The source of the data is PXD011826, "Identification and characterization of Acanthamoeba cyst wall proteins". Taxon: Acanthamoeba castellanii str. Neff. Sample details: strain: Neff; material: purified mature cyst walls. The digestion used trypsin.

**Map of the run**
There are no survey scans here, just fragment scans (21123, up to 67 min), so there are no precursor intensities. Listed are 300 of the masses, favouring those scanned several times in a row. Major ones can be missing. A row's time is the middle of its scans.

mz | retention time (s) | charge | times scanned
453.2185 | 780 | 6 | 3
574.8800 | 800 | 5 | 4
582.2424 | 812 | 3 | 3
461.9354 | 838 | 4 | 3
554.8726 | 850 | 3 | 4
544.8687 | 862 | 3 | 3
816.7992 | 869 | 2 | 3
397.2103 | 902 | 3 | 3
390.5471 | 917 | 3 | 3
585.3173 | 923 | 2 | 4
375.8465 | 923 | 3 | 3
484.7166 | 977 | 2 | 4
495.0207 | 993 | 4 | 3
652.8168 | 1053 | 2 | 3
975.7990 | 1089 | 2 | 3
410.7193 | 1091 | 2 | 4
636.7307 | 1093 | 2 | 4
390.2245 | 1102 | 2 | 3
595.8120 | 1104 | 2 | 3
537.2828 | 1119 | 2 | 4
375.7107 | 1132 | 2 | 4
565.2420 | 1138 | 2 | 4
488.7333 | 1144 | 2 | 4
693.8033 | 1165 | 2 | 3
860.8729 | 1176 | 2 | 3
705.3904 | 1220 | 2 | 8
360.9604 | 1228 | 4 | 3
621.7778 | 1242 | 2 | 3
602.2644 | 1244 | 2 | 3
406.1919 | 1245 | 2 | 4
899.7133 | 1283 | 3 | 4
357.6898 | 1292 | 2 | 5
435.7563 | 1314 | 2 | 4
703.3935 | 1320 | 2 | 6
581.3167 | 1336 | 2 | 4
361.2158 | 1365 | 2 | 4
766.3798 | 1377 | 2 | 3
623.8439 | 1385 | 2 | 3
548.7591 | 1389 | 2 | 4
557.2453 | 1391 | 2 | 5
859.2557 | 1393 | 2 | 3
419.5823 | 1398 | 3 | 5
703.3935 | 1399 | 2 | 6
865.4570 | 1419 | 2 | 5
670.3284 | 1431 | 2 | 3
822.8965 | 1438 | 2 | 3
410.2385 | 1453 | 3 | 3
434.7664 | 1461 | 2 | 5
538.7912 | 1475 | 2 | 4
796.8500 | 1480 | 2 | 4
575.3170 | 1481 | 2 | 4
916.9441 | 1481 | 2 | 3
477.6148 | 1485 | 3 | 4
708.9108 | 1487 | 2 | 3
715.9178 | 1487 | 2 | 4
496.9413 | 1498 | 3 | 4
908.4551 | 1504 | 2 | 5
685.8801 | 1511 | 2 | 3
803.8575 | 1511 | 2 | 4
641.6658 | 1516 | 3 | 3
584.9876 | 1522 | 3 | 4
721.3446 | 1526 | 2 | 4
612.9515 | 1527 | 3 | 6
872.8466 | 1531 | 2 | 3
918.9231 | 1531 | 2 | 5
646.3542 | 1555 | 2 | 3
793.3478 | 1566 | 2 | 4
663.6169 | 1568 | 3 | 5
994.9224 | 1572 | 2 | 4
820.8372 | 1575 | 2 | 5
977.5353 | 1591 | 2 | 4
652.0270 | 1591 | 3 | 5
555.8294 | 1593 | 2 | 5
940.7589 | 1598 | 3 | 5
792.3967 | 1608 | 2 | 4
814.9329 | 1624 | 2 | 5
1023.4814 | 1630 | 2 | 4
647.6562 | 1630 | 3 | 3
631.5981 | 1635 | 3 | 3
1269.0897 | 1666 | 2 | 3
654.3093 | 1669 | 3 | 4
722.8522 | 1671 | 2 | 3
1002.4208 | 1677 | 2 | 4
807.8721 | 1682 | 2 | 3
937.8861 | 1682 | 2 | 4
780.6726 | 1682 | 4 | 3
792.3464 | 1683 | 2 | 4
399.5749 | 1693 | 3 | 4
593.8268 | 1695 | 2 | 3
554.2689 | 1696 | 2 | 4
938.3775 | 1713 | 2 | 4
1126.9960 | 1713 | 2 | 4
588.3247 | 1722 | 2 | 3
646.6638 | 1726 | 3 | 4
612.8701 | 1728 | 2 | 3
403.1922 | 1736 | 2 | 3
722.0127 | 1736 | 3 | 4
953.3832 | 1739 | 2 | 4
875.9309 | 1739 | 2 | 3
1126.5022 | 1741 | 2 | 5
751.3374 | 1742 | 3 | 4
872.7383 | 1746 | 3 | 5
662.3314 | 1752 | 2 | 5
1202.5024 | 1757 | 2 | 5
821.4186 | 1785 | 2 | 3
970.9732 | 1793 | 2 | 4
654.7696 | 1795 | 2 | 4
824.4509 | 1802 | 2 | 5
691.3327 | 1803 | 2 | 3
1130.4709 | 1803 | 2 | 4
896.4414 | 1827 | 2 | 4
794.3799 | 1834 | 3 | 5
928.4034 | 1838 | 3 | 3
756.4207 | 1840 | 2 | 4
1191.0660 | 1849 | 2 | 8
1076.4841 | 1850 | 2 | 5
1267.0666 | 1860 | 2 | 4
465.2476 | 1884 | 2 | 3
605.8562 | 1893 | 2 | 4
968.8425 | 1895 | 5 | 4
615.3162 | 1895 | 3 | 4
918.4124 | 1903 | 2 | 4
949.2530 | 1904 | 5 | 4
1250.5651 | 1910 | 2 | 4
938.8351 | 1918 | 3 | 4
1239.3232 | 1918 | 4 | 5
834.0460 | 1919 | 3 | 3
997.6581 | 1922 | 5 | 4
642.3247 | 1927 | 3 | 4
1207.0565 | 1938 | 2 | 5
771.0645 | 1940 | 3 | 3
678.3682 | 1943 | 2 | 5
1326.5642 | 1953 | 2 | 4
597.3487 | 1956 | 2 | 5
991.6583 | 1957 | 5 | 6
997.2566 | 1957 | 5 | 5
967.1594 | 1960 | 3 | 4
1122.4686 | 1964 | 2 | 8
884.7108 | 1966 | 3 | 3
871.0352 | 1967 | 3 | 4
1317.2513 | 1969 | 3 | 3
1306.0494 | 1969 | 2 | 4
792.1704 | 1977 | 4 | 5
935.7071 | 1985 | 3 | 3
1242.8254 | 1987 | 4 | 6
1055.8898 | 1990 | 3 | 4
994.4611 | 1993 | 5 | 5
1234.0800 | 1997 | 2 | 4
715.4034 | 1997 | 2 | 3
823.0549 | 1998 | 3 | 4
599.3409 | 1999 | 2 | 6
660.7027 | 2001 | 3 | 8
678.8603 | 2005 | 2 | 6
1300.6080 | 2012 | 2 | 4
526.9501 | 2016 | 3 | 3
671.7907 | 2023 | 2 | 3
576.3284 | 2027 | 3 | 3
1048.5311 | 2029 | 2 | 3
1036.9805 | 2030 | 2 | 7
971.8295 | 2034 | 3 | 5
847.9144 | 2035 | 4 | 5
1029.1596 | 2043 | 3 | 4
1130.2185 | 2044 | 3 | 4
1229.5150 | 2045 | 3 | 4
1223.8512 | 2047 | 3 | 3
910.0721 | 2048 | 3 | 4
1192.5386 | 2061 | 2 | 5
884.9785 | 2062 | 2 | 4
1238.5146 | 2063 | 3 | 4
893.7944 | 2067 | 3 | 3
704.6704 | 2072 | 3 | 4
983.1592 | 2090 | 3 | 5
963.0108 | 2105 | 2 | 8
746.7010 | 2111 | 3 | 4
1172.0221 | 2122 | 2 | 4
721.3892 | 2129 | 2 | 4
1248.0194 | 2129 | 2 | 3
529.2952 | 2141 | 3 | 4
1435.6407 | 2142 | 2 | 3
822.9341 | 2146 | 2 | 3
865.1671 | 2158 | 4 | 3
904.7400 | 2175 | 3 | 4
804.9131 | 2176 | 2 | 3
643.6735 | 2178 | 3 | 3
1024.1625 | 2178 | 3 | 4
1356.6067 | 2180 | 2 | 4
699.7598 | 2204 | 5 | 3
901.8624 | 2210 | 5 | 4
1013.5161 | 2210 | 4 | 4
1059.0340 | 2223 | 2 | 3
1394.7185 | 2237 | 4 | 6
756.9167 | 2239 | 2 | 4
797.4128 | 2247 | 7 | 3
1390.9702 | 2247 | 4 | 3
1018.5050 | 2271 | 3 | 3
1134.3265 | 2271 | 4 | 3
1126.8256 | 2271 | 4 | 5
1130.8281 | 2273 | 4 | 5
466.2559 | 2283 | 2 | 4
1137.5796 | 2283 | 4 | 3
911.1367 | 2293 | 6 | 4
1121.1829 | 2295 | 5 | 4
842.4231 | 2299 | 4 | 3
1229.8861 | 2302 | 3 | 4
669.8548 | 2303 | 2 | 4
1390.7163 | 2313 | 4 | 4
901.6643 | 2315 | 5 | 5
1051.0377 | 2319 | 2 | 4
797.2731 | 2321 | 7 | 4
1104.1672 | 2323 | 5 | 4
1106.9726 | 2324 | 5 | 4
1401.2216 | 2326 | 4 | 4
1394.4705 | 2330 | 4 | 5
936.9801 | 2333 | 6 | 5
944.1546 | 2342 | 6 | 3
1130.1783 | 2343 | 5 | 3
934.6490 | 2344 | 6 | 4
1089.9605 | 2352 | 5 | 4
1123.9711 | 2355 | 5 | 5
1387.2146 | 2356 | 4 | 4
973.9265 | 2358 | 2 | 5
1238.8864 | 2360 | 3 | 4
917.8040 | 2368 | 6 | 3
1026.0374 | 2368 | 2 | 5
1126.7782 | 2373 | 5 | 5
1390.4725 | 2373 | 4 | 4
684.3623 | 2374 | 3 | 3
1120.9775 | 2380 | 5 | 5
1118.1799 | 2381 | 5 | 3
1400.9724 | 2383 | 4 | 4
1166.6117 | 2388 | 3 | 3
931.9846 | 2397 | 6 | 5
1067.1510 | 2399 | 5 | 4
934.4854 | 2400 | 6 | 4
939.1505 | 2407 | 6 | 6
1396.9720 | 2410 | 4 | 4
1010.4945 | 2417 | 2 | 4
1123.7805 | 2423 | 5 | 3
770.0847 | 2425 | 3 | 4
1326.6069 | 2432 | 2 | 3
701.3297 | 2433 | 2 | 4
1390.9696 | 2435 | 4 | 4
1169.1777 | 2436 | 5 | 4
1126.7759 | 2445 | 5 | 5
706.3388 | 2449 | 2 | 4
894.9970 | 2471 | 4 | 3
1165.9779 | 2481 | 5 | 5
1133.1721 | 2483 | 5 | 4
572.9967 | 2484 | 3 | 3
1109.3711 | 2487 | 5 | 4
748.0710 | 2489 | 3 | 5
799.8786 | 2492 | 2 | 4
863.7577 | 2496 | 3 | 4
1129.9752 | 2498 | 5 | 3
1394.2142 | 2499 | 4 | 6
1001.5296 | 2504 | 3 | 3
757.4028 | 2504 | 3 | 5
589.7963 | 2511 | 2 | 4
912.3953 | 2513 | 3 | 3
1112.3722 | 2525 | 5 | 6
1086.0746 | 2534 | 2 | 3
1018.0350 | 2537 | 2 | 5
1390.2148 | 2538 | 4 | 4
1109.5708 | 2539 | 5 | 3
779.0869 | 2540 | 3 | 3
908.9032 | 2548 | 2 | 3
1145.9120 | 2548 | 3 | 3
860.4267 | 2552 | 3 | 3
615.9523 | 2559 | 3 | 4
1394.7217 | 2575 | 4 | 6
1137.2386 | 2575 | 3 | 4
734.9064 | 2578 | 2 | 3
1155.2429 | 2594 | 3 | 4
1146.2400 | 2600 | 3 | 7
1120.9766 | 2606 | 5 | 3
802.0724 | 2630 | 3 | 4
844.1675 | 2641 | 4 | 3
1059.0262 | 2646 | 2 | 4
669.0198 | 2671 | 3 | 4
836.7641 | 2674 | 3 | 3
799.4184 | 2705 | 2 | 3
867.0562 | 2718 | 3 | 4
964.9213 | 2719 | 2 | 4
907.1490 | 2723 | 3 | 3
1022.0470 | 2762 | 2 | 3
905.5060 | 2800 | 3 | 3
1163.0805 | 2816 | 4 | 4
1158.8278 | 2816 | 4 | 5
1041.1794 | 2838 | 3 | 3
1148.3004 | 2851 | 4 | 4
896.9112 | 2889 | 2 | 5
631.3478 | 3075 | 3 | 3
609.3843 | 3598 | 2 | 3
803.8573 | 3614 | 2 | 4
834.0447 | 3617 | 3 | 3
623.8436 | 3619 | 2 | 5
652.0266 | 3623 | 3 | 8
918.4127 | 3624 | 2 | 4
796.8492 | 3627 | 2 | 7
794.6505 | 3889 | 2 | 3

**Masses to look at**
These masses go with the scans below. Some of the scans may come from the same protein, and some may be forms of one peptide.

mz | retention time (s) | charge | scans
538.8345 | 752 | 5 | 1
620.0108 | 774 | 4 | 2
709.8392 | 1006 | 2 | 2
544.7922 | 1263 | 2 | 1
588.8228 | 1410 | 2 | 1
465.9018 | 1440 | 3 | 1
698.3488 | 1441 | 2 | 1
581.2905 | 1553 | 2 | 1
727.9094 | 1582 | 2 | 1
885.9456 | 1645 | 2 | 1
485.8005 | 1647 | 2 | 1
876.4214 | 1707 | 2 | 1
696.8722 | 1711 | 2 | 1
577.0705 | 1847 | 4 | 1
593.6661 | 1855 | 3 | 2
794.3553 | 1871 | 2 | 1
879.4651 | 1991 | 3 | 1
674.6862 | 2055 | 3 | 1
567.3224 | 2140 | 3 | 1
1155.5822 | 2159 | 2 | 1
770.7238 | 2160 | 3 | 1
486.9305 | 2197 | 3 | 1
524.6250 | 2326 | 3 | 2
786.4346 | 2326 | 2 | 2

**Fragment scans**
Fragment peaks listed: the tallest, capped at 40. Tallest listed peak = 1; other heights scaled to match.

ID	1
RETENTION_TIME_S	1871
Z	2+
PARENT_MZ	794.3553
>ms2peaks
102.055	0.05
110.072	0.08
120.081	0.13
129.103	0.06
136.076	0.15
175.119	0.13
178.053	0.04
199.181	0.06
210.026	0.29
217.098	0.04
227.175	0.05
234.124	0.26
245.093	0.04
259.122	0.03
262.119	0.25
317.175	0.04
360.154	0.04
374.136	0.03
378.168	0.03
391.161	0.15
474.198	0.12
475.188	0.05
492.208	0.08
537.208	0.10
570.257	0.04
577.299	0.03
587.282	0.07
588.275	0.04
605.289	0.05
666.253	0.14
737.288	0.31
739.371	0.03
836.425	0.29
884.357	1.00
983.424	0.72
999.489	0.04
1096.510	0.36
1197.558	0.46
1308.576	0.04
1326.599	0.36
Proposed peptide: NFETLVFAEC[Carbamidomethyl]SDR (90%)
Assigned peaks:
* 102.055 = immonium E
* 120.081 = immonium F
* 175.119 = y(1)
* 234.124 = a(2)
* 245.093 = b(2)-17
* 262.119 = b(2)
* 360.154 = y(3)-17
* 374.136 = b(3)-17
* 378.168 = int FET
* 391.161 = b(3)
* 474.198 = b(4)-18
* 492.208 = b(4)
* 537.208 = y(4)
* 577.299 = a(5)
* 587.282 = b(5)-18
* 605.289 = b(5)
* 666.253 = y(5)
* 737.288 = y(6)
* 884.357 = y(7)
* 983.424 = y(8)
* 1096.510 = y(9)
* 1197.558 = y(10)
* 1326.599 = y(11)

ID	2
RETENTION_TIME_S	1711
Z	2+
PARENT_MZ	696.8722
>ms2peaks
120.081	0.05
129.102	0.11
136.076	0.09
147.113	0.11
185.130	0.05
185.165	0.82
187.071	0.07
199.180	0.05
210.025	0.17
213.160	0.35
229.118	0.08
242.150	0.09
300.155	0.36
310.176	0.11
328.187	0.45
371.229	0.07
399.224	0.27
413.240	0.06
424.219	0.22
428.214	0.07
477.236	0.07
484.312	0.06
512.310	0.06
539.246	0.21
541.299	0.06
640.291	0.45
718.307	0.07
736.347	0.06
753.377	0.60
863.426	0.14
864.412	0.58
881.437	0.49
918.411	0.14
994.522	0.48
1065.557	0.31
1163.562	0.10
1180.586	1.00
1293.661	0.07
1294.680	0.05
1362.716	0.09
Proposed peptide: VLDALQLTDNYK (99%)
Assigned peaks:
* 129.102 = y(1)-18
* 136.076 = immonium Y
* 147.113 = y(1)
* 185.130 = int AL
* 185.165 = a(2)
* 187.071 = int DA
* 213.160 = b(2)
* 229.118 = int LD
* 242.150 = int LQ
* 300.155 = int LDA
* 310.176 = y(2)
* 328.187 = b(3)
* 371.229 = a(4)
* 399.224 = b(4)
* 413.240 = int LDAL
* 424.219 = y(3)
* 428.214 = int DALQ
* 484.312 = a(5)
* 512.310 = b(5)
* 539.246 = y(4)
* 640.291 = y(5)
* 736.347 = y(6)-17
* 753.377 = y(6)
* 863.426 = y(7)-18
* 864.412 = y(7)-17
* 881.437 = y(7)
* 994.522 = y(8)
* 1065.557 = y(9)
* 1163.562 = y(10)-17
* 1180.586 = y(10)
* 1293.661 = y(11)

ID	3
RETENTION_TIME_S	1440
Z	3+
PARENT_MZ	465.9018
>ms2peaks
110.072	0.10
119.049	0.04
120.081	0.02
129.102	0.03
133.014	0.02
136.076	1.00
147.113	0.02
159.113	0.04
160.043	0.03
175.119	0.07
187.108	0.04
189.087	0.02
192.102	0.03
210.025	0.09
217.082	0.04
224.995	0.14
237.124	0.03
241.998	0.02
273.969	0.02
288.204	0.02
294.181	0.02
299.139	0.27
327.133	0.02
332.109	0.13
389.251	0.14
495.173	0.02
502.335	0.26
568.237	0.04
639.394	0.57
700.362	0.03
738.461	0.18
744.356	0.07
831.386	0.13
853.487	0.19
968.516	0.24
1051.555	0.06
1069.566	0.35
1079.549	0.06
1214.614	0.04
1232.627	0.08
Proposed peptide: YYTDDVHLTIR (99%)
Assigned peaks:
* 110.072 = immonium H
* 136.076 = immonium Y
* 175.119 = y(1)
* 189.087 = int TD-28
* 217.082 = int TD
* 288.204 = y(2)
* 299.139 = a(2)
* 327.133 = b(2)
* 332.109 = int TDD
* 389.251 = y(3)
* 495.173 = int YTDD
* 502.335 = y(4)
* 639.394 = y(5)
* 738.461 = y(6)
* 853.487 = y(7)
* 968.516 = y(8)
* 1051.555 = y(9)-18
* 1069.566 = y(9)
* 1214.614 = y(10)-18
* 1232.627 = y(10)

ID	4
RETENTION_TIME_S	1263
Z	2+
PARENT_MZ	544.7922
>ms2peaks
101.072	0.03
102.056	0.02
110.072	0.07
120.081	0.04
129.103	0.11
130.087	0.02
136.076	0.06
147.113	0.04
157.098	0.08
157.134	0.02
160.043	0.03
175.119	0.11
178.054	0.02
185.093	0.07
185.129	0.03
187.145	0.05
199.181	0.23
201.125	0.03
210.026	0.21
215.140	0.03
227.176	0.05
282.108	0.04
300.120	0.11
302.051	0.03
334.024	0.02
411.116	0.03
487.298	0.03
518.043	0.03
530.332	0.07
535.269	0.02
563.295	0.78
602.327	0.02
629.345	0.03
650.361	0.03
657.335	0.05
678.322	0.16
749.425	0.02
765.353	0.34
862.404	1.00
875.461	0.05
Proposed peptide: LLPSDPYQR (99%)
Assigned peaks:
* 101.072 = immonium Q
* 136.076 = immonium Y
* 157.098 = int PS-28
* 175.119 = y(1)
* 185.093 = int PS
* 199.181 = a(2)
* 227.176 = b(2)
* 282.108 = int PSD-18
* 300.120 = int PSD
* 563.295 = y(4)
* 678.322 = y(5)
* 765.353 = y(6)
* 862.404 = y(7)

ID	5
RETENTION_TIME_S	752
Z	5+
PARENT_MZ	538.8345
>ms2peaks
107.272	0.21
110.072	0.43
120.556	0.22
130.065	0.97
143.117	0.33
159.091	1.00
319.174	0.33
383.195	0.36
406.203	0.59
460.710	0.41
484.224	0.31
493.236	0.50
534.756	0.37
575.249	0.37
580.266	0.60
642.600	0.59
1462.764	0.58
Proposed peptide: GRHGSGSGHSSSYGQHGSGSGWSSSSGR (60%) or other (40%)
Assigned peaks:
* 110.072 = immonium H
* 159.091 = immonium W
* 319.174 = y(3)
* 406.203 = y(4)
* 460.710 = b(10)^2+
* 484.224 = y(10)^2+
* 493.236 = y(5)
* 575.249 = b(18)^3+
* 580.266 = y(6)

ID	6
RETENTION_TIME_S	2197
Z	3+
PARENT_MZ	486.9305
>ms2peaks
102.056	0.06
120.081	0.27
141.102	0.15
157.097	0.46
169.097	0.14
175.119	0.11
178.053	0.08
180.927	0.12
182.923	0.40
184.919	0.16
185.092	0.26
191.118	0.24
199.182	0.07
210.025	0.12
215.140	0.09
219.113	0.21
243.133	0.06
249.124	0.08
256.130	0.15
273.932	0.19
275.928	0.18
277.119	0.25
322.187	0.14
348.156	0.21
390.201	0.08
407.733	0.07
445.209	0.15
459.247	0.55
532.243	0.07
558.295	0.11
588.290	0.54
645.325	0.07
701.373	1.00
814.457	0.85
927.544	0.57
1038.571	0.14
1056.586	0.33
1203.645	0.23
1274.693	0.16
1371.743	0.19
Proposed peptide: SPAFEILLEHFR (99%)
Assigned peaks:
* 102.056 = immonium E
* 120.081 = immonium F
* 141.102 = int PA-28
* 157.097 = a(2)
* 169.097 = int PA
* 175.119 = y(1)
* 185.092 = b(2)
* 191.118 = int AF-28
* 215.140 = int EI-28
* 219.113 = int AF
* 243.133 = int EI
* 249.124 = int FE-28
* 256.130 = b(3)
* 277.119 = int FE
* 322.187 = y(2)
* 348.156 = int AFE
* 390.201 = int FEI
* 407.733 = y(6)^2+
* 445.209 = int PAFE
* 459.247 = y(3)
* 532.243 = b(5)
* 558.295 = int PAFEI
* 588.290 = y(4)
* 645.325 = b(6)
* 701.373 = y(5)
* 814.457 = y(6)
* 927.544 = y(7)
* 1038.571 = y(8)-18
* 1056.586 = y(8)
* 1203.645 = y(9)
* 1274.693 = y(10)
* 1371.743 = y(11)

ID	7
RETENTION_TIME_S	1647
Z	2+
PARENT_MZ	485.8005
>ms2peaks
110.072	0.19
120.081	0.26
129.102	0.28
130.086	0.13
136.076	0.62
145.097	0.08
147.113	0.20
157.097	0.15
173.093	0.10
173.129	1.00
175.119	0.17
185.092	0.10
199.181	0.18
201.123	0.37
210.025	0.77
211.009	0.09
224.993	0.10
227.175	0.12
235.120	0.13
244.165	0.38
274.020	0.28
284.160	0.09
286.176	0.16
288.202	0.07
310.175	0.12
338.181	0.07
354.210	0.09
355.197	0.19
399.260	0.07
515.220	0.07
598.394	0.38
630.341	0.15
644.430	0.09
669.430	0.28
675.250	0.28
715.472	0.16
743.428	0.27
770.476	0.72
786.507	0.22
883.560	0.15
Proposed peptide: SPAAALSLIK (90%)
Assigned peaks:
* 129.102 = y(1)-18
* 130.086 = y(1)-17
* 147.113 = y(1)
* 157.097 = a(2)
* 185.092 = b(2)
* 644.430 = y(6)
* 715.472 = y(7)
* 786.507 = y(8)
* 883.560 = y(9)

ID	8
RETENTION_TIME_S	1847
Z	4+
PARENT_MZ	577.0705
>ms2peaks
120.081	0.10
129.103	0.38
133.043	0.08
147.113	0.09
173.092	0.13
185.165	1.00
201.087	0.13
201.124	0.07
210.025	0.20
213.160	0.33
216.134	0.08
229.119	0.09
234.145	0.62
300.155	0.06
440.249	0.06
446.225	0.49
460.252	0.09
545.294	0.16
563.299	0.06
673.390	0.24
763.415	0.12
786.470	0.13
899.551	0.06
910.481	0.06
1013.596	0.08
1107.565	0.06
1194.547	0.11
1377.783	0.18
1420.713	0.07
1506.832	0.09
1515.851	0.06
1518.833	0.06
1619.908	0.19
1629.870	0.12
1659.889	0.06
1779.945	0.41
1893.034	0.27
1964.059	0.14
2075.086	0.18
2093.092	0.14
Proposed peptide: LVEALC[Carbamidomethyl]LEHNINLIKVPDSK (99%)
Assigned peaks:
* 129.103 = y(1)-18
* 133.043 = immonium C(cam)
* 147.113 = y(1)
* 173.092 = int EA-28
* 185.165 = a(2)
* 201.087 = int EA
* 201.124 = int VE-28
* 213.160 = b(2)
* 216.134 = y(2)-18
* 229.119 = int VE
* 234.145 = y(2)
* 300.155 = int VEA
* 440.249 = int KVPD
* 446.225 = y(4)
* 545.294 = y(5)
* 673.390 = y(6)
* 786.470 = y(7)
* 899.551 = y(8)
* 910.481 = b(8)-18
* 1013.596 = y(9)
* 1377.783 = y(12)
* 1506.832 = y(13)
* 1619.908 = y(14)
* 1779.945 = y(15)
* 1893.034 = y(16)
* 1964.059 = y(17)
* 2075.086 = y(18)-18
* 2093.092 = y(18)

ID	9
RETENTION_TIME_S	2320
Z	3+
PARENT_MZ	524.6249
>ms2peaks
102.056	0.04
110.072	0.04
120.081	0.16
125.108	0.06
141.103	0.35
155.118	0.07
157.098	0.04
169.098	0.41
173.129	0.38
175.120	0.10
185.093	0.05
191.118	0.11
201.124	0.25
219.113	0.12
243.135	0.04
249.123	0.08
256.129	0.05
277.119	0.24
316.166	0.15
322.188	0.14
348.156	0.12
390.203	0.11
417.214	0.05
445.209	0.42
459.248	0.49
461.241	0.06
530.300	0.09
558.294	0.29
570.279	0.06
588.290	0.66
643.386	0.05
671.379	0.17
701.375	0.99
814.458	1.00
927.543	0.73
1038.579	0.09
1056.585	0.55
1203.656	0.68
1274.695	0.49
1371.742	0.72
Compared with scan 6, the neutral mass is about 113.08 Da heavier. Shared peaks include scan 6's y(4), y(5), y(6), y(7), y(8), y(9), y(10) and y(11).
Proposed peptide: LSPAFEILLEHFR (99%)
Assigned peaks:
* 102.056 = immonium E
* 110.072 = immonium H
* 120.081 = immonium F
* 141.103 = int PA-28
* 157.098 = int SP-28
* 169.098 = int PA
* 173.129 = a(2)
* 175.120 = y(1)
* 185.093 = int SP
* 191.118 = int AF-28
* 201.124 = b(2)
* 219.113 = int AF
* 243.135 = int EI
* 249.123 = int FE-28
* 256.129 = int SPA
* 277.119 = int FE
* 316.166 = int PAF
* 322.188 = y(2)
* 348.156 = int AFE
* 390.203 = int FEI
* 445.209 = int PAFE
* 459.248 = y(3)
* 461.241 = int AFEI
* 558.294 = int PAFEI
* 570.279 = y(4)-18
* 588.290 = y(4)
* 671.379 = int PAFEIL
* 701.375 = y(5)
* 814.458 = y(6)
* 927.543 = y(7)
* 1038.579 = y(8)-18
* 1056.585 = y(8)
* 1203.656 = y(9)
* 1274.695 = y(10)
* 1371.742 = y(11)

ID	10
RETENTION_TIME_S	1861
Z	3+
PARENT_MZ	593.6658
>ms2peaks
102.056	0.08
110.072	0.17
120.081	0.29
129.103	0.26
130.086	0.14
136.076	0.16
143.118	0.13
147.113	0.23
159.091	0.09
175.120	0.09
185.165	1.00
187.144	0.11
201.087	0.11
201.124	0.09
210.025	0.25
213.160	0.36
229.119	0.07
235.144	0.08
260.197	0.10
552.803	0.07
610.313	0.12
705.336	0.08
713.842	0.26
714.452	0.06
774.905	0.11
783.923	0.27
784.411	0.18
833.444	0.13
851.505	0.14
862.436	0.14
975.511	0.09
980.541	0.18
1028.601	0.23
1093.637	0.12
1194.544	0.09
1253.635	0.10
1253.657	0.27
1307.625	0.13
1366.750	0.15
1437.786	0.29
Against scan 8, this peptide measures about 526.28 Da lighter. The peaks in common include that scan's b(2) and y(1). Moved by the same mass: scan 8's y(7) to 260.197 (y(2) here), y(12) to 851.505 (y(7) here), y(13) to 980.541 (y(8) here), y(14) to 1093.637 (y(9) here), y(15) to 1253.657 (y(10) here).
Proposed peptide: LVEALC[Carbamidomethyl]LEHNINLIK (99%)
Assigned peaks:
* 102.056 = immonium E
* 110.072 = immonium H
* 129.103 = y(1)-18
* 130.086 = y(1)-17
* 147.113 = y(1)
* 185.165 = a(2)
* 187.144 = y(3)^2+
* 201.087 = int EA
* 201.124 = int VE-28
* 213.160 = b(2)
* 229.119 = int VE
* 260.197 = y(2)
* 714.452 = y(6)
* 774.905 = y(13)-18^2+
* 783.923 = y(13)^2+
* 833.444 = y(14)^2+
* 851.505 = y(7)
* 980.541 = y(8)
* 1093.637 = y(9)
* 1253.657 = y(10)
* 1366.750 = y(11)
* 1437.786 = y(12)

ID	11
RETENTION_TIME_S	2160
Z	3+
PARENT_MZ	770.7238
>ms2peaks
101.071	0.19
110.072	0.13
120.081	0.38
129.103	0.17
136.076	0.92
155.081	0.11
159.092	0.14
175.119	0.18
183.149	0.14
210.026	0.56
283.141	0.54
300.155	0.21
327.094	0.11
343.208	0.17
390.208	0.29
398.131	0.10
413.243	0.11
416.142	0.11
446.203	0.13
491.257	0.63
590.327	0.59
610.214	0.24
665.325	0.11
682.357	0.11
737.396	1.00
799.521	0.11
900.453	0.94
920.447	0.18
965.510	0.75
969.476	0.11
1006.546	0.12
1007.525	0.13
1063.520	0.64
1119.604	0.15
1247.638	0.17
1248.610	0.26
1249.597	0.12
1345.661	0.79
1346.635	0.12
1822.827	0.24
Proposed peptide: LGPIWDSPVPGQYYFVTGGTR (99%)
Assigned peaks:
* 101.071 = immonium Q
* 120.081 = immonium F
* 136.076 = immonium Y
* 155.081 = int GP
* 159.092 = immonium W
* 175.119 = y(1)
* 283.141 = int PGQ
* 390.208 = y(4)
* 446.203 = int PGQY
* 491.257 = y(5)
* 590.327 = y(6)
* 682.357 = b(6)
* 737.396 = y(7)
* 900.453 = y(8)
* 965.510 = b(9)
* 1063.520 = y(9)
* 1247.638 = b(12)
* 1248.610 = y(11)
* 1345.661 = y(12)

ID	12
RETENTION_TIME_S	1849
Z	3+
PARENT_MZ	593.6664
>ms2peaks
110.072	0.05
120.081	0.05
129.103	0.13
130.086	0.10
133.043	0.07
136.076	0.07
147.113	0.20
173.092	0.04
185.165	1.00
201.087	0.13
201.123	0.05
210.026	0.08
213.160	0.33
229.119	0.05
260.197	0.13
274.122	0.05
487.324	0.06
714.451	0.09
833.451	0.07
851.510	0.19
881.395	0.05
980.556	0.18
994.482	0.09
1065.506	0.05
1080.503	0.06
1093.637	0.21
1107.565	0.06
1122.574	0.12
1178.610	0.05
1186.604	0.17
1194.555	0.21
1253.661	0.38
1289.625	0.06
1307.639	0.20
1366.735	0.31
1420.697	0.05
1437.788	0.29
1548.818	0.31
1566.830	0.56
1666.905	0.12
Same precursor as scan 10 and at about the same time. Shared peaks include that scan's y(2), y(6), y(7), y(8), y(9), y(10), y(12) and y(14)^2+.
Proposed peptide: LVEALC[Carbamidomethyl]LEHNINLIK (99%)
Assigned peaks:
* 110.072 = immonium H
* 129.103 = y(1)-18
* 130.086 = y(1)-17
* 133.043 = immonium C(cam)
* 147.113 = y(1)
* 173.092 = int EA-28
* 185.165 = a(2)
* 201.087 = int EA
* 201.123 = int VE-28
* 213.160 = b(2)
* 229.119 = int VE
* 260.197 = y(2)
* 274.122 = int LC[Carbamidomethyl]
* 487.324 = y(4)
* 714.451 = y(6)
* 833.451 = y(14)^2+
* 851.510 = y(7)
* 980.556 = y(8)
* 1093.637 = y(9)
* 1253.661 = y(10)
* 1437.788 = y(12)
* 1548.818 = y(13)-18
* 1566.830 = y(13)

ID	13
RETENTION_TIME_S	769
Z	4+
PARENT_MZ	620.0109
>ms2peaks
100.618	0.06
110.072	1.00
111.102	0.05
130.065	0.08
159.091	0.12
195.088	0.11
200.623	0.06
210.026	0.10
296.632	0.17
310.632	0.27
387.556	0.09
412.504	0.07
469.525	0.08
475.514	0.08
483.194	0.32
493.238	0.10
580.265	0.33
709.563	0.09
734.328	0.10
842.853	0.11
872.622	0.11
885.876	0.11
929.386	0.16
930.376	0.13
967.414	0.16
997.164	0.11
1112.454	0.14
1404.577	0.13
Proposed peptide: HGSGSGHSSSYGQHGSGSGWSSSSGR (90%)
Assigned peaks:
* 110.072 = immonium H
* 159.091 = immonium W
* 195.088 = b(2)
* 310.632 = b(7)^2+
* 483.194 = b(6)
* 493.238 = y(5)
* 580.265 = y(6)
* 885.876 = y(18)^2+
* 929.386 = y(19)^2+
* 967.414 = y(10)

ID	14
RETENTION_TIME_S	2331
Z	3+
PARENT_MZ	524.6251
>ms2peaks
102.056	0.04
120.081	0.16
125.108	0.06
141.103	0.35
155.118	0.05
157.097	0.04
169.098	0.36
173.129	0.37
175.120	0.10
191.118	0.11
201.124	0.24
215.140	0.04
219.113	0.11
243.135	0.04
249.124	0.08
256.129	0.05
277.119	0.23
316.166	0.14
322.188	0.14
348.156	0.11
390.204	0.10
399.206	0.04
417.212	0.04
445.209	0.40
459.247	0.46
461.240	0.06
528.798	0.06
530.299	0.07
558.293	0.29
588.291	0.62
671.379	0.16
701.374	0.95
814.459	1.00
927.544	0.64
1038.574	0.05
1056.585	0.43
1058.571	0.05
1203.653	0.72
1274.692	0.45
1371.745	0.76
Same precursor as scan 9 and at about the same time. Shared peaks include that scan's y(4), y(5), y(6), y(7), y(8), y(9), y(10) and y(11).
Proposed peptide: LSPAFEILLEHFR (99%)
Assigned peaks:
* 102.056 = immonium E
* 120.081 = immonium F
* 141.103 = int PA-28
* 169.098 = int PA
* 173.129 = a(2)
* 175.120 = y(1)
* 191.118 = int AF-28
* 201.124 = b(2)
* 215.140 = int EI-28
* 219.113 = int AF
* 243.135 = int EI
* 249.124 = int FE-28
* 256.129 = int SPA
* 277.119 = int FE
* 316.166 = int PAF
* 322.188 = y(2)
* 348.156 = int AFE
* 390.204 = int FEI
* 445.209 = int PAFE
* 459.247 = y(3)
* 461.240 = int AFEI
* 528.798 = y(8)^2+
* 558.293 = int PAFEI
* 588.291 = y(4)
* 671.379 = int PAFEIL
* 701.374 = y(5)
* 814.459 = y(6)
* 927.544 = y(7)
* 1038.574 = y(8)-18
* 1056.585 = y(8)
* 1203.653 = y(9)
* 1274.692 = y(10)
* 1371.745 = y(11)

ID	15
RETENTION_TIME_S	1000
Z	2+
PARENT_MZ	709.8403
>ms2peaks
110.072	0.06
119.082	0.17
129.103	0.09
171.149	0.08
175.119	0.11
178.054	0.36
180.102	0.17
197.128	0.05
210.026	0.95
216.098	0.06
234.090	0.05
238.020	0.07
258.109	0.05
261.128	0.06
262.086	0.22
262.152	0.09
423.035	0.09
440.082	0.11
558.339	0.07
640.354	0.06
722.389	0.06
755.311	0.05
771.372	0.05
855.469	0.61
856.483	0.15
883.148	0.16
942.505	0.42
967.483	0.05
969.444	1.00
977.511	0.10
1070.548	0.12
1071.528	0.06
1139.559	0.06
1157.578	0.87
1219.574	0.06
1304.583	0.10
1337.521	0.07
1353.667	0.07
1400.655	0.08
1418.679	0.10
Proposed peptide: TC[Carbamidomethyl]SQSPAELQAAR (99%)
Assigned peaks:
* 175.119 = y(1)
* 234.090 = a(2)
* 262.086 = b(2)
* 558.339 = y(5)
* 855.469 = y(8)
* 942.505 = y(9)
* 1070.548 = y(10)
* 1139.559 = y(11)-18
* 1157.578 = y(11)
* 1418.679 = prec

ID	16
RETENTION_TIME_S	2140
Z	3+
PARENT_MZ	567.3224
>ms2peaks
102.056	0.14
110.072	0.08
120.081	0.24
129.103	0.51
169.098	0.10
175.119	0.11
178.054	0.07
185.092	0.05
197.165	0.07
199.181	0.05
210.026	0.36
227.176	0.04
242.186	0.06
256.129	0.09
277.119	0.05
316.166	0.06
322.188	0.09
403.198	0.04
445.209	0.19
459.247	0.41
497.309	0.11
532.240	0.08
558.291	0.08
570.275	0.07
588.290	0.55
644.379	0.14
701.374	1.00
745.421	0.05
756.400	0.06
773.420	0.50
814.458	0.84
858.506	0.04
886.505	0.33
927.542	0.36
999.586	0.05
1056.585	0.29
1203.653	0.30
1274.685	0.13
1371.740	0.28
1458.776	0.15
Against scan 14, the neutral mass is about 128.09 Da heavier. Shared peaks include scan 14's y(4), y(5), y(6), y(7), y(8), y(9), y(10) and y(11).
Proposed peptide: KLSPAFEILLEHFR (99%)
Assigned peaks:
* 102.056 = immonium E
* 110.072 = immonium H
* 120.081 = immonium F
* 169.098 = int PA
* 175.119 = y(1)
* 185.092 = int SP
* 199.181 = int IL-28
* 227.176 = int IL
* 242.186 = b(2)
* 256.129 = int SPA
* 277.119 = int FE
* 316.166 = int PAF
* 322.188 = y(2)
* 403.198 = int SPAF
* 445.209 = int PAFE
* 459.247 = y(3)
* 497.309 = b(5)
* 558.291 = int PAFEI
* 570.275 = y(4)-18
* 588.290 = y(4)
* 644.379 = b(6)
* 701.374 = y(5)
* 745.421 = a(7)
* 756.400 = b(7)-17
* 773.420 = b(7)
* 814.458 = y(6)
* 858.506 = a(8)
* 886.505 = b(8)
* 927.542 = y(7)
* 999.586 = b(9)
* 1056.585 = y(8)
* 1203.653 = y(9)
* 1274.685 = y(10)
* 1371.740 = y(11)
* 1458.776 = y(12)

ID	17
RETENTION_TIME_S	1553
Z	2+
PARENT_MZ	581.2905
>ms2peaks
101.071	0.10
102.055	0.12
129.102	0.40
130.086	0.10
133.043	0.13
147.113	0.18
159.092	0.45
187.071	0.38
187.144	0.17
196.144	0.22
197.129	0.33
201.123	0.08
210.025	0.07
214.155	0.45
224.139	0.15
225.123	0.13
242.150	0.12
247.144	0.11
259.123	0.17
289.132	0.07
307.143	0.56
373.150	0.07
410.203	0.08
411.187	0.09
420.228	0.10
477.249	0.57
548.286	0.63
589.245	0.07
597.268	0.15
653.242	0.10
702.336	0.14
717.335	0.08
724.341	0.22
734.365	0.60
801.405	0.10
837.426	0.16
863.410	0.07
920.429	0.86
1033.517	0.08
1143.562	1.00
Proposed peptide: QLGEWAGLC[Carbamidomethyl]K (99%)
Assigned peaks:
* 101.071 = a(1)
* 102.055 = immonium E
* 129.102 = y(1)-18
* 130.086 = y(1)-17
* 133.043 = immonium C(cam)
* 147.113 = y(1)
* 159.092 = immonium W
* 187.071 = int GE
* 214.155 = a(2)
* 224.139 = b(2)-18
* 225.123 = b(2)-17
* 242.150 = b(2)
* 289.132 = y(2)-18
* 307.143 = y(2)
* 373.150 = int GEW
* 410.203 = b(4)-18
* 411.187 = b(4)-17
* 420.228 = y(3)
* 477.249 = y(4)
* 548.286 = y(5)
* 597.268 = b(5)-17
* 717.335 = y(6)-17
* 724.341 = b(7)-18
* 734.365 = y(6)
* 837.426 = b(8)-18
* 863.410 = y(7)
* 920.429 = y(8)
* 1033.517 = y(9)

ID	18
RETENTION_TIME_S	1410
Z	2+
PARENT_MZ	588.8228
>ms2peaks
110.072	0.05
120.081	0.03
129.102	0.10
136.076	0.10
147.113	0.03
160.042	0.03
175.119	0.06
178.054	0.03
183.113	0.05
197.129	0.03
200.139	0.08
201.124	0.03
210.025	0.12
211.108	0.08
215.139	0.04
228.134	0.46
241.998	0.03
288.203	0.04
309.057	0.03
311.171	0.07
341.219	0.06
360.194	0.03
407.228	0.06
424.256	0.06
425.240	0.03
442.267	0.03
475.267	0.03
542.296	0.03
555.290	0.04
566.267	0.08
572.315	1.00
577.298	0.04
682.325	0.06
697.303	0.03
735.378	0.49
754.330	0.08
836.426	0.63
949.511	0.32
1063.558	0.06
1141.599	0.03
Proposed peptide: LNLTYPAATGR (99%)
Assigned peaks:
* 136.076 = immonium Y
* 175.119 = y(1)
* 197.129 = int LT-18
* 200.139 = a(2)
* 211.108 = b(2)-17
* 215.139 = int LT
* 228.134 = b(2)
* 341.219 = b(3)
* 424.256 = b(4)-18
* 425.240 = b(4)-17
* 442.267 = b(4)
* 475.267 = y(5)
* 555.290 = y(6)-17
* 572.315 = y(6)
* 735.378 = y(7)
* 836.426 = y(8)
* 949.511 = y(9)
* 1063.558 = y(10)

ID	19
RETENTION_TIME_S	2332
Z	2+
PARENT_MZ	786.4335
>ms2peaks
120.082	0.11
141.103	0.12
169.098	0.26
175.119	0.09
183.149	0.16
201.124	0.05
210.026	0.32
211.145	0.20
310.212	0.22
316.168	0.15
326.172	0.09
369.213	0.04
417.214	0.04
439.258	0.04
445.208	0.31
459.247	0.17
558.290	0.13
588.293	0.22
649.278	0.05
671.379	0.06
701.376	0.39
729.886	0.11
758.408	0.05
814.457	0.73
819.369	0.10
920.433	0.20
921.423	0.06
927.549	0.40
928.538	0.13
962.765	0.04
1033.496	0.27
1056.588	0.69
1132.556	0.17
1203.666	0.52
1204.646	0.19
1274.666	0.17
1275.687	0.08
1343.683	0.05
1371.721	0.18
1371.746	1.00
The same neutral mass as scan 9, at another charge and at about the same time. Recurring here: that scan's y(3), y(4), y(5), y(6), y(7), y(8), y(9) and y(11).
Proposed peptide: LSPAFEILLEHFR (99%)
Assigned peaks:
* 120.082 = immonium F
* 141.103 = int PA-28
* 169.098 = int PA
* 175.119 = y(1)
* 201.124 = b(2)
* 316.168 = int PAF
* 369.213 = b(4)
* 445.208 = int PAFE
* 459.247 = y(3)
* 558.290 = int PAFEI
* 588.293 = y(4)
* 671.379 = int PAFEIL
* 701.376 = y(5)
* 729.886 = y(12)^2+
* 758.408 = b(7)
* 814.457 = y(6)
* 927.549 = y(7)
* 1056.588 = y(8)
* 1203.666 = y(9)
* 1371.746 = y(11)

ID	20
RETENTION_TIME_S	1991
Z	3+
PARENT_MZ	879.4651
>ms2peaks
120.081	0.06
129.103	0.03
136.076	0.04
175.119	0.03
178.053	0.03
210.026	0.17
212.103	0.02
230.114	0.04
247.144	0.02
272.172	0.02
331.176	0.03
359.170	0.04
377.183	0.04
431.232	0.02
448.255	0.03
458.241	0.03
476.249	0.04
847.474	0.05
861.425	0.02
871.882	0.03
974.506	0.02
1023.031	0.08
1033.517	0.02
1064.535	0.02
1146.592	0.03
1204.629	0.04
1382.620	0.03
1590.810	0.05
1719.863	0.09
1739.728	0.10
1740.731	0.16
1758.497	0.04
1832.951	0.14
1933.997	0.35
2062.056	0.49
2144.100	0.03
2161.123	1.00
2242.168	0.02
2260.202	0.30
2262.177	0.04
Proposed peptide: AGTFVVQTLEEETVVGTGYAGVRPR (90%)
Assigned peaks:
* 120.081 = immonium F
* 136.076 = immonium Y
* 175.119 = y(1)
* 212.103 = b(3)-18
* 230.114 = b(3)
* 247.144 = int FV
* 272.172 = y(2)
* 359.170 = b(4)-18
* 377.183 = b(4)
* 448.255 = a(5)
* 458.241 = b(5)-18
* 476.249 = b(5)
* 1590.810 = y(15)
* 1719.863 = y(16)
* 1832.951 = y(17)
* 1933.997 = y(18)
* 2062.056 = y(19)
* 2144.100 = y(20)-17
* 2161.123 = y(20)
* 2242.168 = y(21)-18
* 2260.202 = y(21)

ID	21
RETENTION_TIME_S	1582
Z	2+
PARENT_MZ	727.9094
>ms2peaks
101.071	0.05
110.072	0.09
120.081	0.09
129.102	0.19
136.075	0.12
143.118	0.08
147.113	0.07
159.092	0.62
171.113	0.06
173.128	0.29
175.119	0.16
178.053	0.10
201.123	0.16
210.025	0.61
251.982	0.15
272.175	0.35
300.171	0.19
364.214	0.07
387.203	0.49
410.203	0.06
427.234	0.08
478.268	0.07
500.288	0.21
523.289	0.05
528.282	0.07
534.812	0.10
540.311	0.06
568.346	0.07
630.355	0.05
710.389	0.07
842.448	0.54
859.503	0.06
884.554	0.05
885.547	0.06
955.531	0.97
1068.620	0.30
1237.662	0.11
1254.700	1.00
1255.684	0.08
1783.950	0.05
Proposed peptide: TVWIIDPNNKVR (99%)
Assigned peaks:
* 159.092 = immonium W
* 173.128 = a(2)
* 175.119 = y(1)
* 201.123 = b(2)
* 272.175 = int WI-28
* 300.171 = int WI
* 364.214 = y(6)^2+
* 387.203 = b(3)
* 478.268 = y(8)^2+
* 500.288 = b(4)
* 528.282 = int WIID
* 534.812 = y(9)^2+
* 710.389 = b(6)-18
* 842.448 = y(7)
* 955.531 = y(8)
* 1068.620 = y(9)
* 1237.662 = y(10)-17
* 1254.700 = y(10)

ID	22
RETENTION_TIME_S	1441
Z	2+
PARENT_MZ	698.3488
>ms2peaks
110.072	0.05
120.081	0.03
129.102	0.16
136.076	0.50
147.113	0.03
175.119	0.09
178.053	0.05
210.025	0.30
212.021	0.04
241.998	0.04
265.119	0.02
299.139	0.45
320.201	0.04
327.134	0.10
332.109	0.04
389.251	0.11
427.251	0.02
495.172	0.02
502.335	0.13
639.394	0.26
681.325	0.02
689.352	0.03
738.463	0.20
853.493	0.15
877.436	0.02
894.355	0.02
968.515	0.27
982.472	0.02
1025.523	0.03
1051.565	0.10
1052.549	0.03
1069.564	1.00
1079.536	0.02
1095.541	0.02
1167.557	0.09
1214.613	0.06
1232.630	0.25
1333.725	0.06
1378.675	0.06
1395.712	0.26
The same neutral mass as scan 3, in a different charge state and at about the same time. Recurring here: scan 3's y(3), y(4), y(5), y(6), y(7), y(8), y(9) and y(10).
Proposed peptide: YYTDDVHLTIR (99%)
Assigned peaks:
* 110.072 = immonium H
* 136.076 = immonium Y
* 175.119 = y(1)
* 265.119 = int YT
* 299.139 = a(2)
* 320.201 = y(5)^2+
* 327.134 = b(2)
* 332.109 = int TDD
* 389.251 = y(3)
* 427.251 = y(7)^2+
* 495.172 = int YTDD
* 502.335 = y(4)
* 639.394 = y(5)
* 738.463 = y(6)
* 853.493 = y(7)
* 894.355 = b(7)
* 968.515 = y(8)
* 1069.564 = y(9)
* 1214.613 = y(10)-18
* 1232.630 = y(10)

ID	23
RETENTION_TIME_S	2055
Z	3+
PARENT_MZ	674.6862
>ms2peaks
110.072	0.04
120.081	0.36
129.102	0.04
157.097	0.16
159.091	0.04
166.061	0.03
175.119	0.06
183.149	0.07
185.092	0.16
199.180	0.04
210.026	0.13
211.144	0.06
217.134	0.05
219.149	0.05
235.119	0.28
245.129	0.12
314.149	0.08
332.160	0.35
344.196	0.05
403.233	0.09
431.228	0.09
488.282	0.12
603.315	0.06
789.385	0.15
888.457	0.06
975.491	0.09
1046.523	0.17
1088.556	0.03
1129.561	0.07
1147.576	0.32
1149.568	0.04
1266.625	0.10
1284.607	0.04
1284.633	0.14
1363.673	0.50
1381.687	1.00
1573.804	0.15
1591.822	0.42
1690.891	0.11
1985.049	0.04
Proposed peptide: SPFVPLPHTASVWDALER (99%)
Assigned peaks:
* 110.072 = immonium H
* 120.081 = immonium F
* 157.097 = a(2)
* 159.091 = immonium W
* 175.119 = y(1)
* 183.149 = int PL-28
* 185.092 = b(2)
* 211.144 = int PL
* 217.134 = int PF-28
* 235.119 = int PH
* 245.129 = int PF
* 314.149 = b(3)-18
* 332.160 = b(3)
* 344.196 = int PFV
* 403.233 = a(4)
* 431.228 = b(4)
* 488.282 = y(4)
* 603.315 = y(5)
* 789.385 = y(6)
* 888.457 = y(7)
* 975.491 = y(8)
* 1046.523 = y(9)
* 1129.561 = y(10)-18
* 1147.576 = y(10)
* 1266.625 = y(11)-18
* 1284.633 = y(11)
* 1363.673 = y(12)-18
* 1381.687 = y(12)
* 1573.804 = y(14)-18
* 1591.822 = y(14)
* 1690.891 = y(15)

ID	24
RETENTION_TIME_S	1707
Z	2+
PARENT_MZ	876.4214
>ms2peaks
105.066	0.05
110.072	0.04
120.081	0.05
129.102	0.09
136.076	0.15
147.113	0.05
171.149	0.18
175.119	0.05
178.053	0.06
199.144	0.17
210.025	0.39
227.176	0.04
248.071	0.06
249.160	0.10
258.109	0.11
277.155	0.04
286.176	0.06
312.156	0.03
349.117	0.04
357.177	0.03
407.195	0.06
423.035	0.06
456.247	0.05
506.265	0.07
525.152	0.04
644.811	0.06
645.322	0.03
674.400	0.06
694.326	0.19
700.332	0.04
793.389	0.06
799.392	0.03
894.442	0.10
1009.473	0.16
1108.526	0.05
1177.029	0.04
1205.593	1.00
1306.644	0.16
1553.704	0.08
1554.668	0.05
Proposed peptide: VVSC[Carbamidomethyl]TPVDTVGMVMEK (99%)
Assigned peaks:
* 129.102 = y(1)-18
* 147.113 = y(1)
* 171.149 = a(2)
* 199.144 = b(2)
* 248.071 = int SC[Carbamidomethyl]
* 286.176 = b(3)
* 312.156 = int PVD
* 349.117 = int SC[Carbamidomethyl]T
* 407.195 = y(3)
* 506.265 = y(4)
* 644.811 = y(12)-18^2+
* 694.326 = y(6)
* 793.389 = y(7)
* 894.442 = y(8)
* 1009.473 = y(9)
* 1108.526 = y(10)
* 1205.593 = y(11)
* 1306.644 = y(12)
* 1553.704 = y(14)

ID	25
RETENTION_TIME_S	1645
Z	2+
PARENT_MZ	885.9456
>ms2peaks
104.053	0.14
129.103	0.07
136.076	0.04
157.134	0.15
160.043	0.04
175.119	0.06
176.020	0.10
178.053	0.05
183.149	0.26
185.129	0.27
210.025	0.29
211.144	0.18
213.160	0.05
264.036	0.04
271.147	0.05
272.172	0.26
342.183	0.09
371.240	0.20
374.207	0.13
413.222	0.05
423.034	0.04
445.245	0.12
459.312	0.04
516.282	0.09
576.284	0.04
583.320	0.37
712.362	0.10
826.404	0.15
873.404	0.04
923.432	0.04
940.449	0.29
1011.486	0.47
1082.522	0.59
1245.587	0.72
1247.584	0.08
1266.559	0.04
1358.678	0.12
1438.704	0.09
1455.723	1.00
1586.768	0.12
Proposed peptide: AIMPIYAANNEPDVPR (99%)
Assigned peaks:
* 104.053 = immonium M
* 136.076 = immonium Y
* 157.134 = a(2)
* 175.119 = y(1)
* 183.149 = int PI-28
* 185.129 = b(2)
* 211.144 = int PI
* 272.172 = y(2)
* 342.183 = int IMP
* 371.240 = y(3)
* 374.207 = int PIY
* 413.222 = b(4)
* 445.245 = int PIYA
* 516.282 = int PIYAA
* 583.320 = y(5)
* 712.362 = y(6)
* 826.404 = y(7)
* 940.449 = y(8)
* 1011.486 = y(9)
* 1082.522 = y(10)
* 1245.587 = y(11)
* 1358.678 = y(12)
* 1438.704 = y(13)-17
* 1455.723 = y(13)
* 1586.768 = y(14)

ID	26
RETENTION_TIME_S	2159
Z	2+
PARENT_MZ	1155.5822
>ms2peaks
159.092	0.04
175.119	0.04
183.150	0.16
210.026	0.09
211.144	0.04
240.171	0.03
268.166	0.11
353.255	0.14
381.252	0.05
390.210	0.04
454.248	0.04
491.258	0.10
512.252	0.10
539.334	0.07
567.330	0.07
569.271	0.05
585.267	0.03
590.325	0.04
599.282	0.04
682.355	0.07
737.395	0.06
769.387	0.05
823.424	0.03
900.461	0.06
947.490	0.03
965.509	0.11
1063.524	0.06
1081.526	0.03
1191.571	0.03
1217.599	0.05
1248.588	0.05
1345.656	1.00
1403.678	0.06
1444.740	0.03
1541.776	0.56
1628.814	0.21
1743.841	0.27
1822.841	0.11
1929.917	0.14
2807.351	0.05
The same neutral mass as scan 11, in a different charge state and at about the same time. The peaks in common include scan 11's y(4), y(5), y(6), y(7), y(8), y(9), y(11) and y(12).
Proposed peptide: LGPIWDSPVPGQYYFVTGGTR (99%)
Assigned peaks:
* 159.092 = immonium W
* 175.119 = y(1)
* 183.150 = int PI-28
* 211.144 = int PI
* 240.171 = a(3)
* 268.166 = b(3)
* 353.255 = a(4)
* 381.252 = b(4)
* 390.210 = y(4)
* 454.248 = int GPIW
* 491.258 = y(5)
* 512.252 = int PIWD
* 539.334 = a(5)
* 567.330 = b(5)
* 590.325 = y(6)
* 599.282 = int PIWDS
* 682.355 = b(6)
* 737.395 = y(7)
* 769.387 = b(7)
* 900.461 = y(8)
* 947.490 = b(9)-18
* 965.509 = b(9)
* 1063.524 = y(9)
* 1191.571 = y(10)
* 1248.588 = y(11)
* 1345.656 = y(12)
* 1444.740 = y(13)
* 1541.776 = y(14)
* 1628.814 = y(15)
* 1743.841 = y(16)
* 1929.917 = y(17)

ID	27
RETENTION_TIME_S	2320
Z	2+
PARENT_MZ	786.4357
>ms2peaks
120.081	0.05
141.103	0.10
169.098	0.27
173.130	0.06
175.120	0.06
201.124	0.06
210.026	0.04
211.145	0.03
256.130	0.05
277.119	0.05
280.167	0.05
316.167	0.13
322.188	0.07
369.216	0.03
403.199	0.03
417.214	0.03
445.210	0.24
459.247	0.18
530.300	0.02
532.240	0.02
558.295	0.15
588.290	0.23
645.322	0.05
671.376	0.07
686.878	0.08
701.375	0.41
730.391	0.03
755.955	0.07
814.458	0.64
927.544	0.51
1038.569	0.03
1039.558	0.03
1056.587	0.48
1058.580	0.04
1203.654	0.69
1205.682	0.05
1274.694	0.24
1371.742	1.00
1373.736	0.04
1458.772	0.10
The same neutral mass as scan 14, in a different charge state and at about the same time. The peaks in common include scan 14's y(4), y(5), y(6), y(7), y(8), y(9), y(10) and y(11).
Proposed peptide: LSPAFEILLEHFR (99%)
Assigned peaks:
* 120.081 = immonium F
* 141.103 = int PA-28
* 169.098 = int PA
* 173.130 = a(2)
* 175.120 = y(1)
* 201.124 = b(2)
* 256.130 = int SPA
* 277.119 = int FE
* 280.167 = b(3)-18
* 316.167 = int PAF
* 322.188 = y(2)
* 369.216 = b(4)
* 403.199 = int SPAF
* 445.210 = int PAFE
* 459.247 = y(3)
* 558.295 = int PAFEI
* 588.290 = y(4)
* 645.322 = b(6)
* 671.376 = int PAFEIL
* 701.375 = y(5)
* 814.458 = y(6)
* 927.544 = y(7)
* 1038.569 = y(8)-18
* 1039.558 = y(8)-17
* 1056.587 = y(8)
* 1203.654 = y(9)
* 1274.694 = y(10)
* 1371.742 = y(11)
* 1458.772 = y(12)

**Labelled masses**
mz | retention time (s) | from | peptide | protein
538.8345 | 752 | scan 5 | GRHGSGSGHSSSYGQHGSGSGWSSSSGR (uncertain) | HRNR of Homo sapiens, a contaminant, if the peptide is right
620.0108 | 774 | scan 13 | HGSGSGHSSSYGQHGSGSGWSSSSGR | HRNR of Homo sapiens, a contaminant
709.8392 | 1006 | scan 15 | TC[Carbamidomethyl]SQSPAELQAAR | Zinc finger protein (L8H071)
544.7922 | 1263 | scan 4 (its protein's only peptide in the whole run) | LLPSDPYQR | Glutathione transferase family protein (L8H4T1) (rests on one peptide)
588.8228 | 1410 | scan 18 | LNLTYPAATGR | Peroxidase (L8H083)
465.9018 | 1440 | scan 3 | YYTDDVHLTIR | Zinc finger protein (L8H071)
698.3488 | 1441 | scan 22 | YYTDDVHLTIR | Zinc finger protein (L8H071)
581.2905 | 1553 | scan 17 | QLGEWAGLC[Carbamidomethyl]K | 40S ribosomal protein S12 (L8H0P3)
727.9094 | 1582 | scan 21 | TVWIIDPNNKVR | Peroxidase (L8H083)
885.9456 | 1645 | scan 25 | AIMPIYAANNEPDVPR | Zinc finger protein (L8H071)
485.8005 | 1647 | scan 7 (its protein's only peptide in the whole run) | SPAAALSLIK | Rhodaneselike domain containing protein (L8H0M9) (rests on one peptide)
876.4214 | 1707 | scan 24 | VVSC[Carbamidomethyl]TPVDTVGMVMEK | CBS domain containing protein (L8H4A7)
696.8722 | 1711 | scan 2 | VLDALQLTDNYK | Peroxidase (L8H083)
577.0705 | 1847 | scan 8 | LVEALC[Carbamidomethyl]LEHNINLIKVPDSK | 40S ribosomal protein S12 (L8H0P3)
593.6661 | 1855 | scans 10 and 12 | LVEALC[Carbamidomethyl]LEHNINLIK | 40S ribosomal protein S12 (L8H0P3)
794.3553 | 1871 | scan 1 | NFETLVFAEC[Carbamidomethyl]SDR | Zinc finger protein (L8H071)
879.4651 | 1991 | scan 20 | AGTFVVQTLEEETVVGTGYAGVRPR | CBS domain containing protein (L8H4A7)
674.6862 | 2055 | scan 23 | SPFVPLPHTASVWDALER | CBS domain containing protein (L8H4A7)
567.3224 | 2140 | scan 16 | KLSPAFEILLEHFR | 40S ribosomal protein S12 (L8H0P3)
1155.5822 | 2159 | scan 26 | LGPIWDSPVPGQYYFVTGGTR | Zinc finger protein (L8H071)
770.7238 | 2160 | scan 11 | LGPIWDSPVPGQYYFVTGGTR | Zinc finger protein (L8H071)
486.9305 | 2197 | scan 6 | SPAFEILLEHFR | 40S ribosomal protein S12 (L8H0P3)
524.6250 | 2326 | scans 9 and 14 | LSPAFEILLEHFR | 40S ribosomal protein S12 (L8H0P3)
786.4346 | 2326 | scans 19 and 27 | LSPAFEILLEHFR | 40S ribosomal protein S12 (L8H0P3)

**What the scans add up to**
- Scans 1, 3, 11, 15, 22, 25 and 26: 5 peptides of Zinc finger protein (ACA1_066070, L8H071). These scans cover residues 28-40, 65-75, 138-171 and 182-197 of its 493 residues.
- Scans 2, 18 and 21: 3 peptides of Peroxidase (ACA1_369000, L8H083). These scans cover residues 131-153 and 161-172 of its 220 residues.
- Scans 6, 8, 9, 10, 12, 14, 16, 17, 19 and 27: 6 peptides of 40S ribosomal protein S12 (ACA1_151230, L8H0P3). These scans cover residues 81-110 and 134-147 of its 151 residues.
- Scans 20, 23 and 24: 3 peptides of CBS domain containing protein (ACA1_113600, L8H4A7). These scans cover residues 4-28, 146-163 and 302-317 of its 387 residues.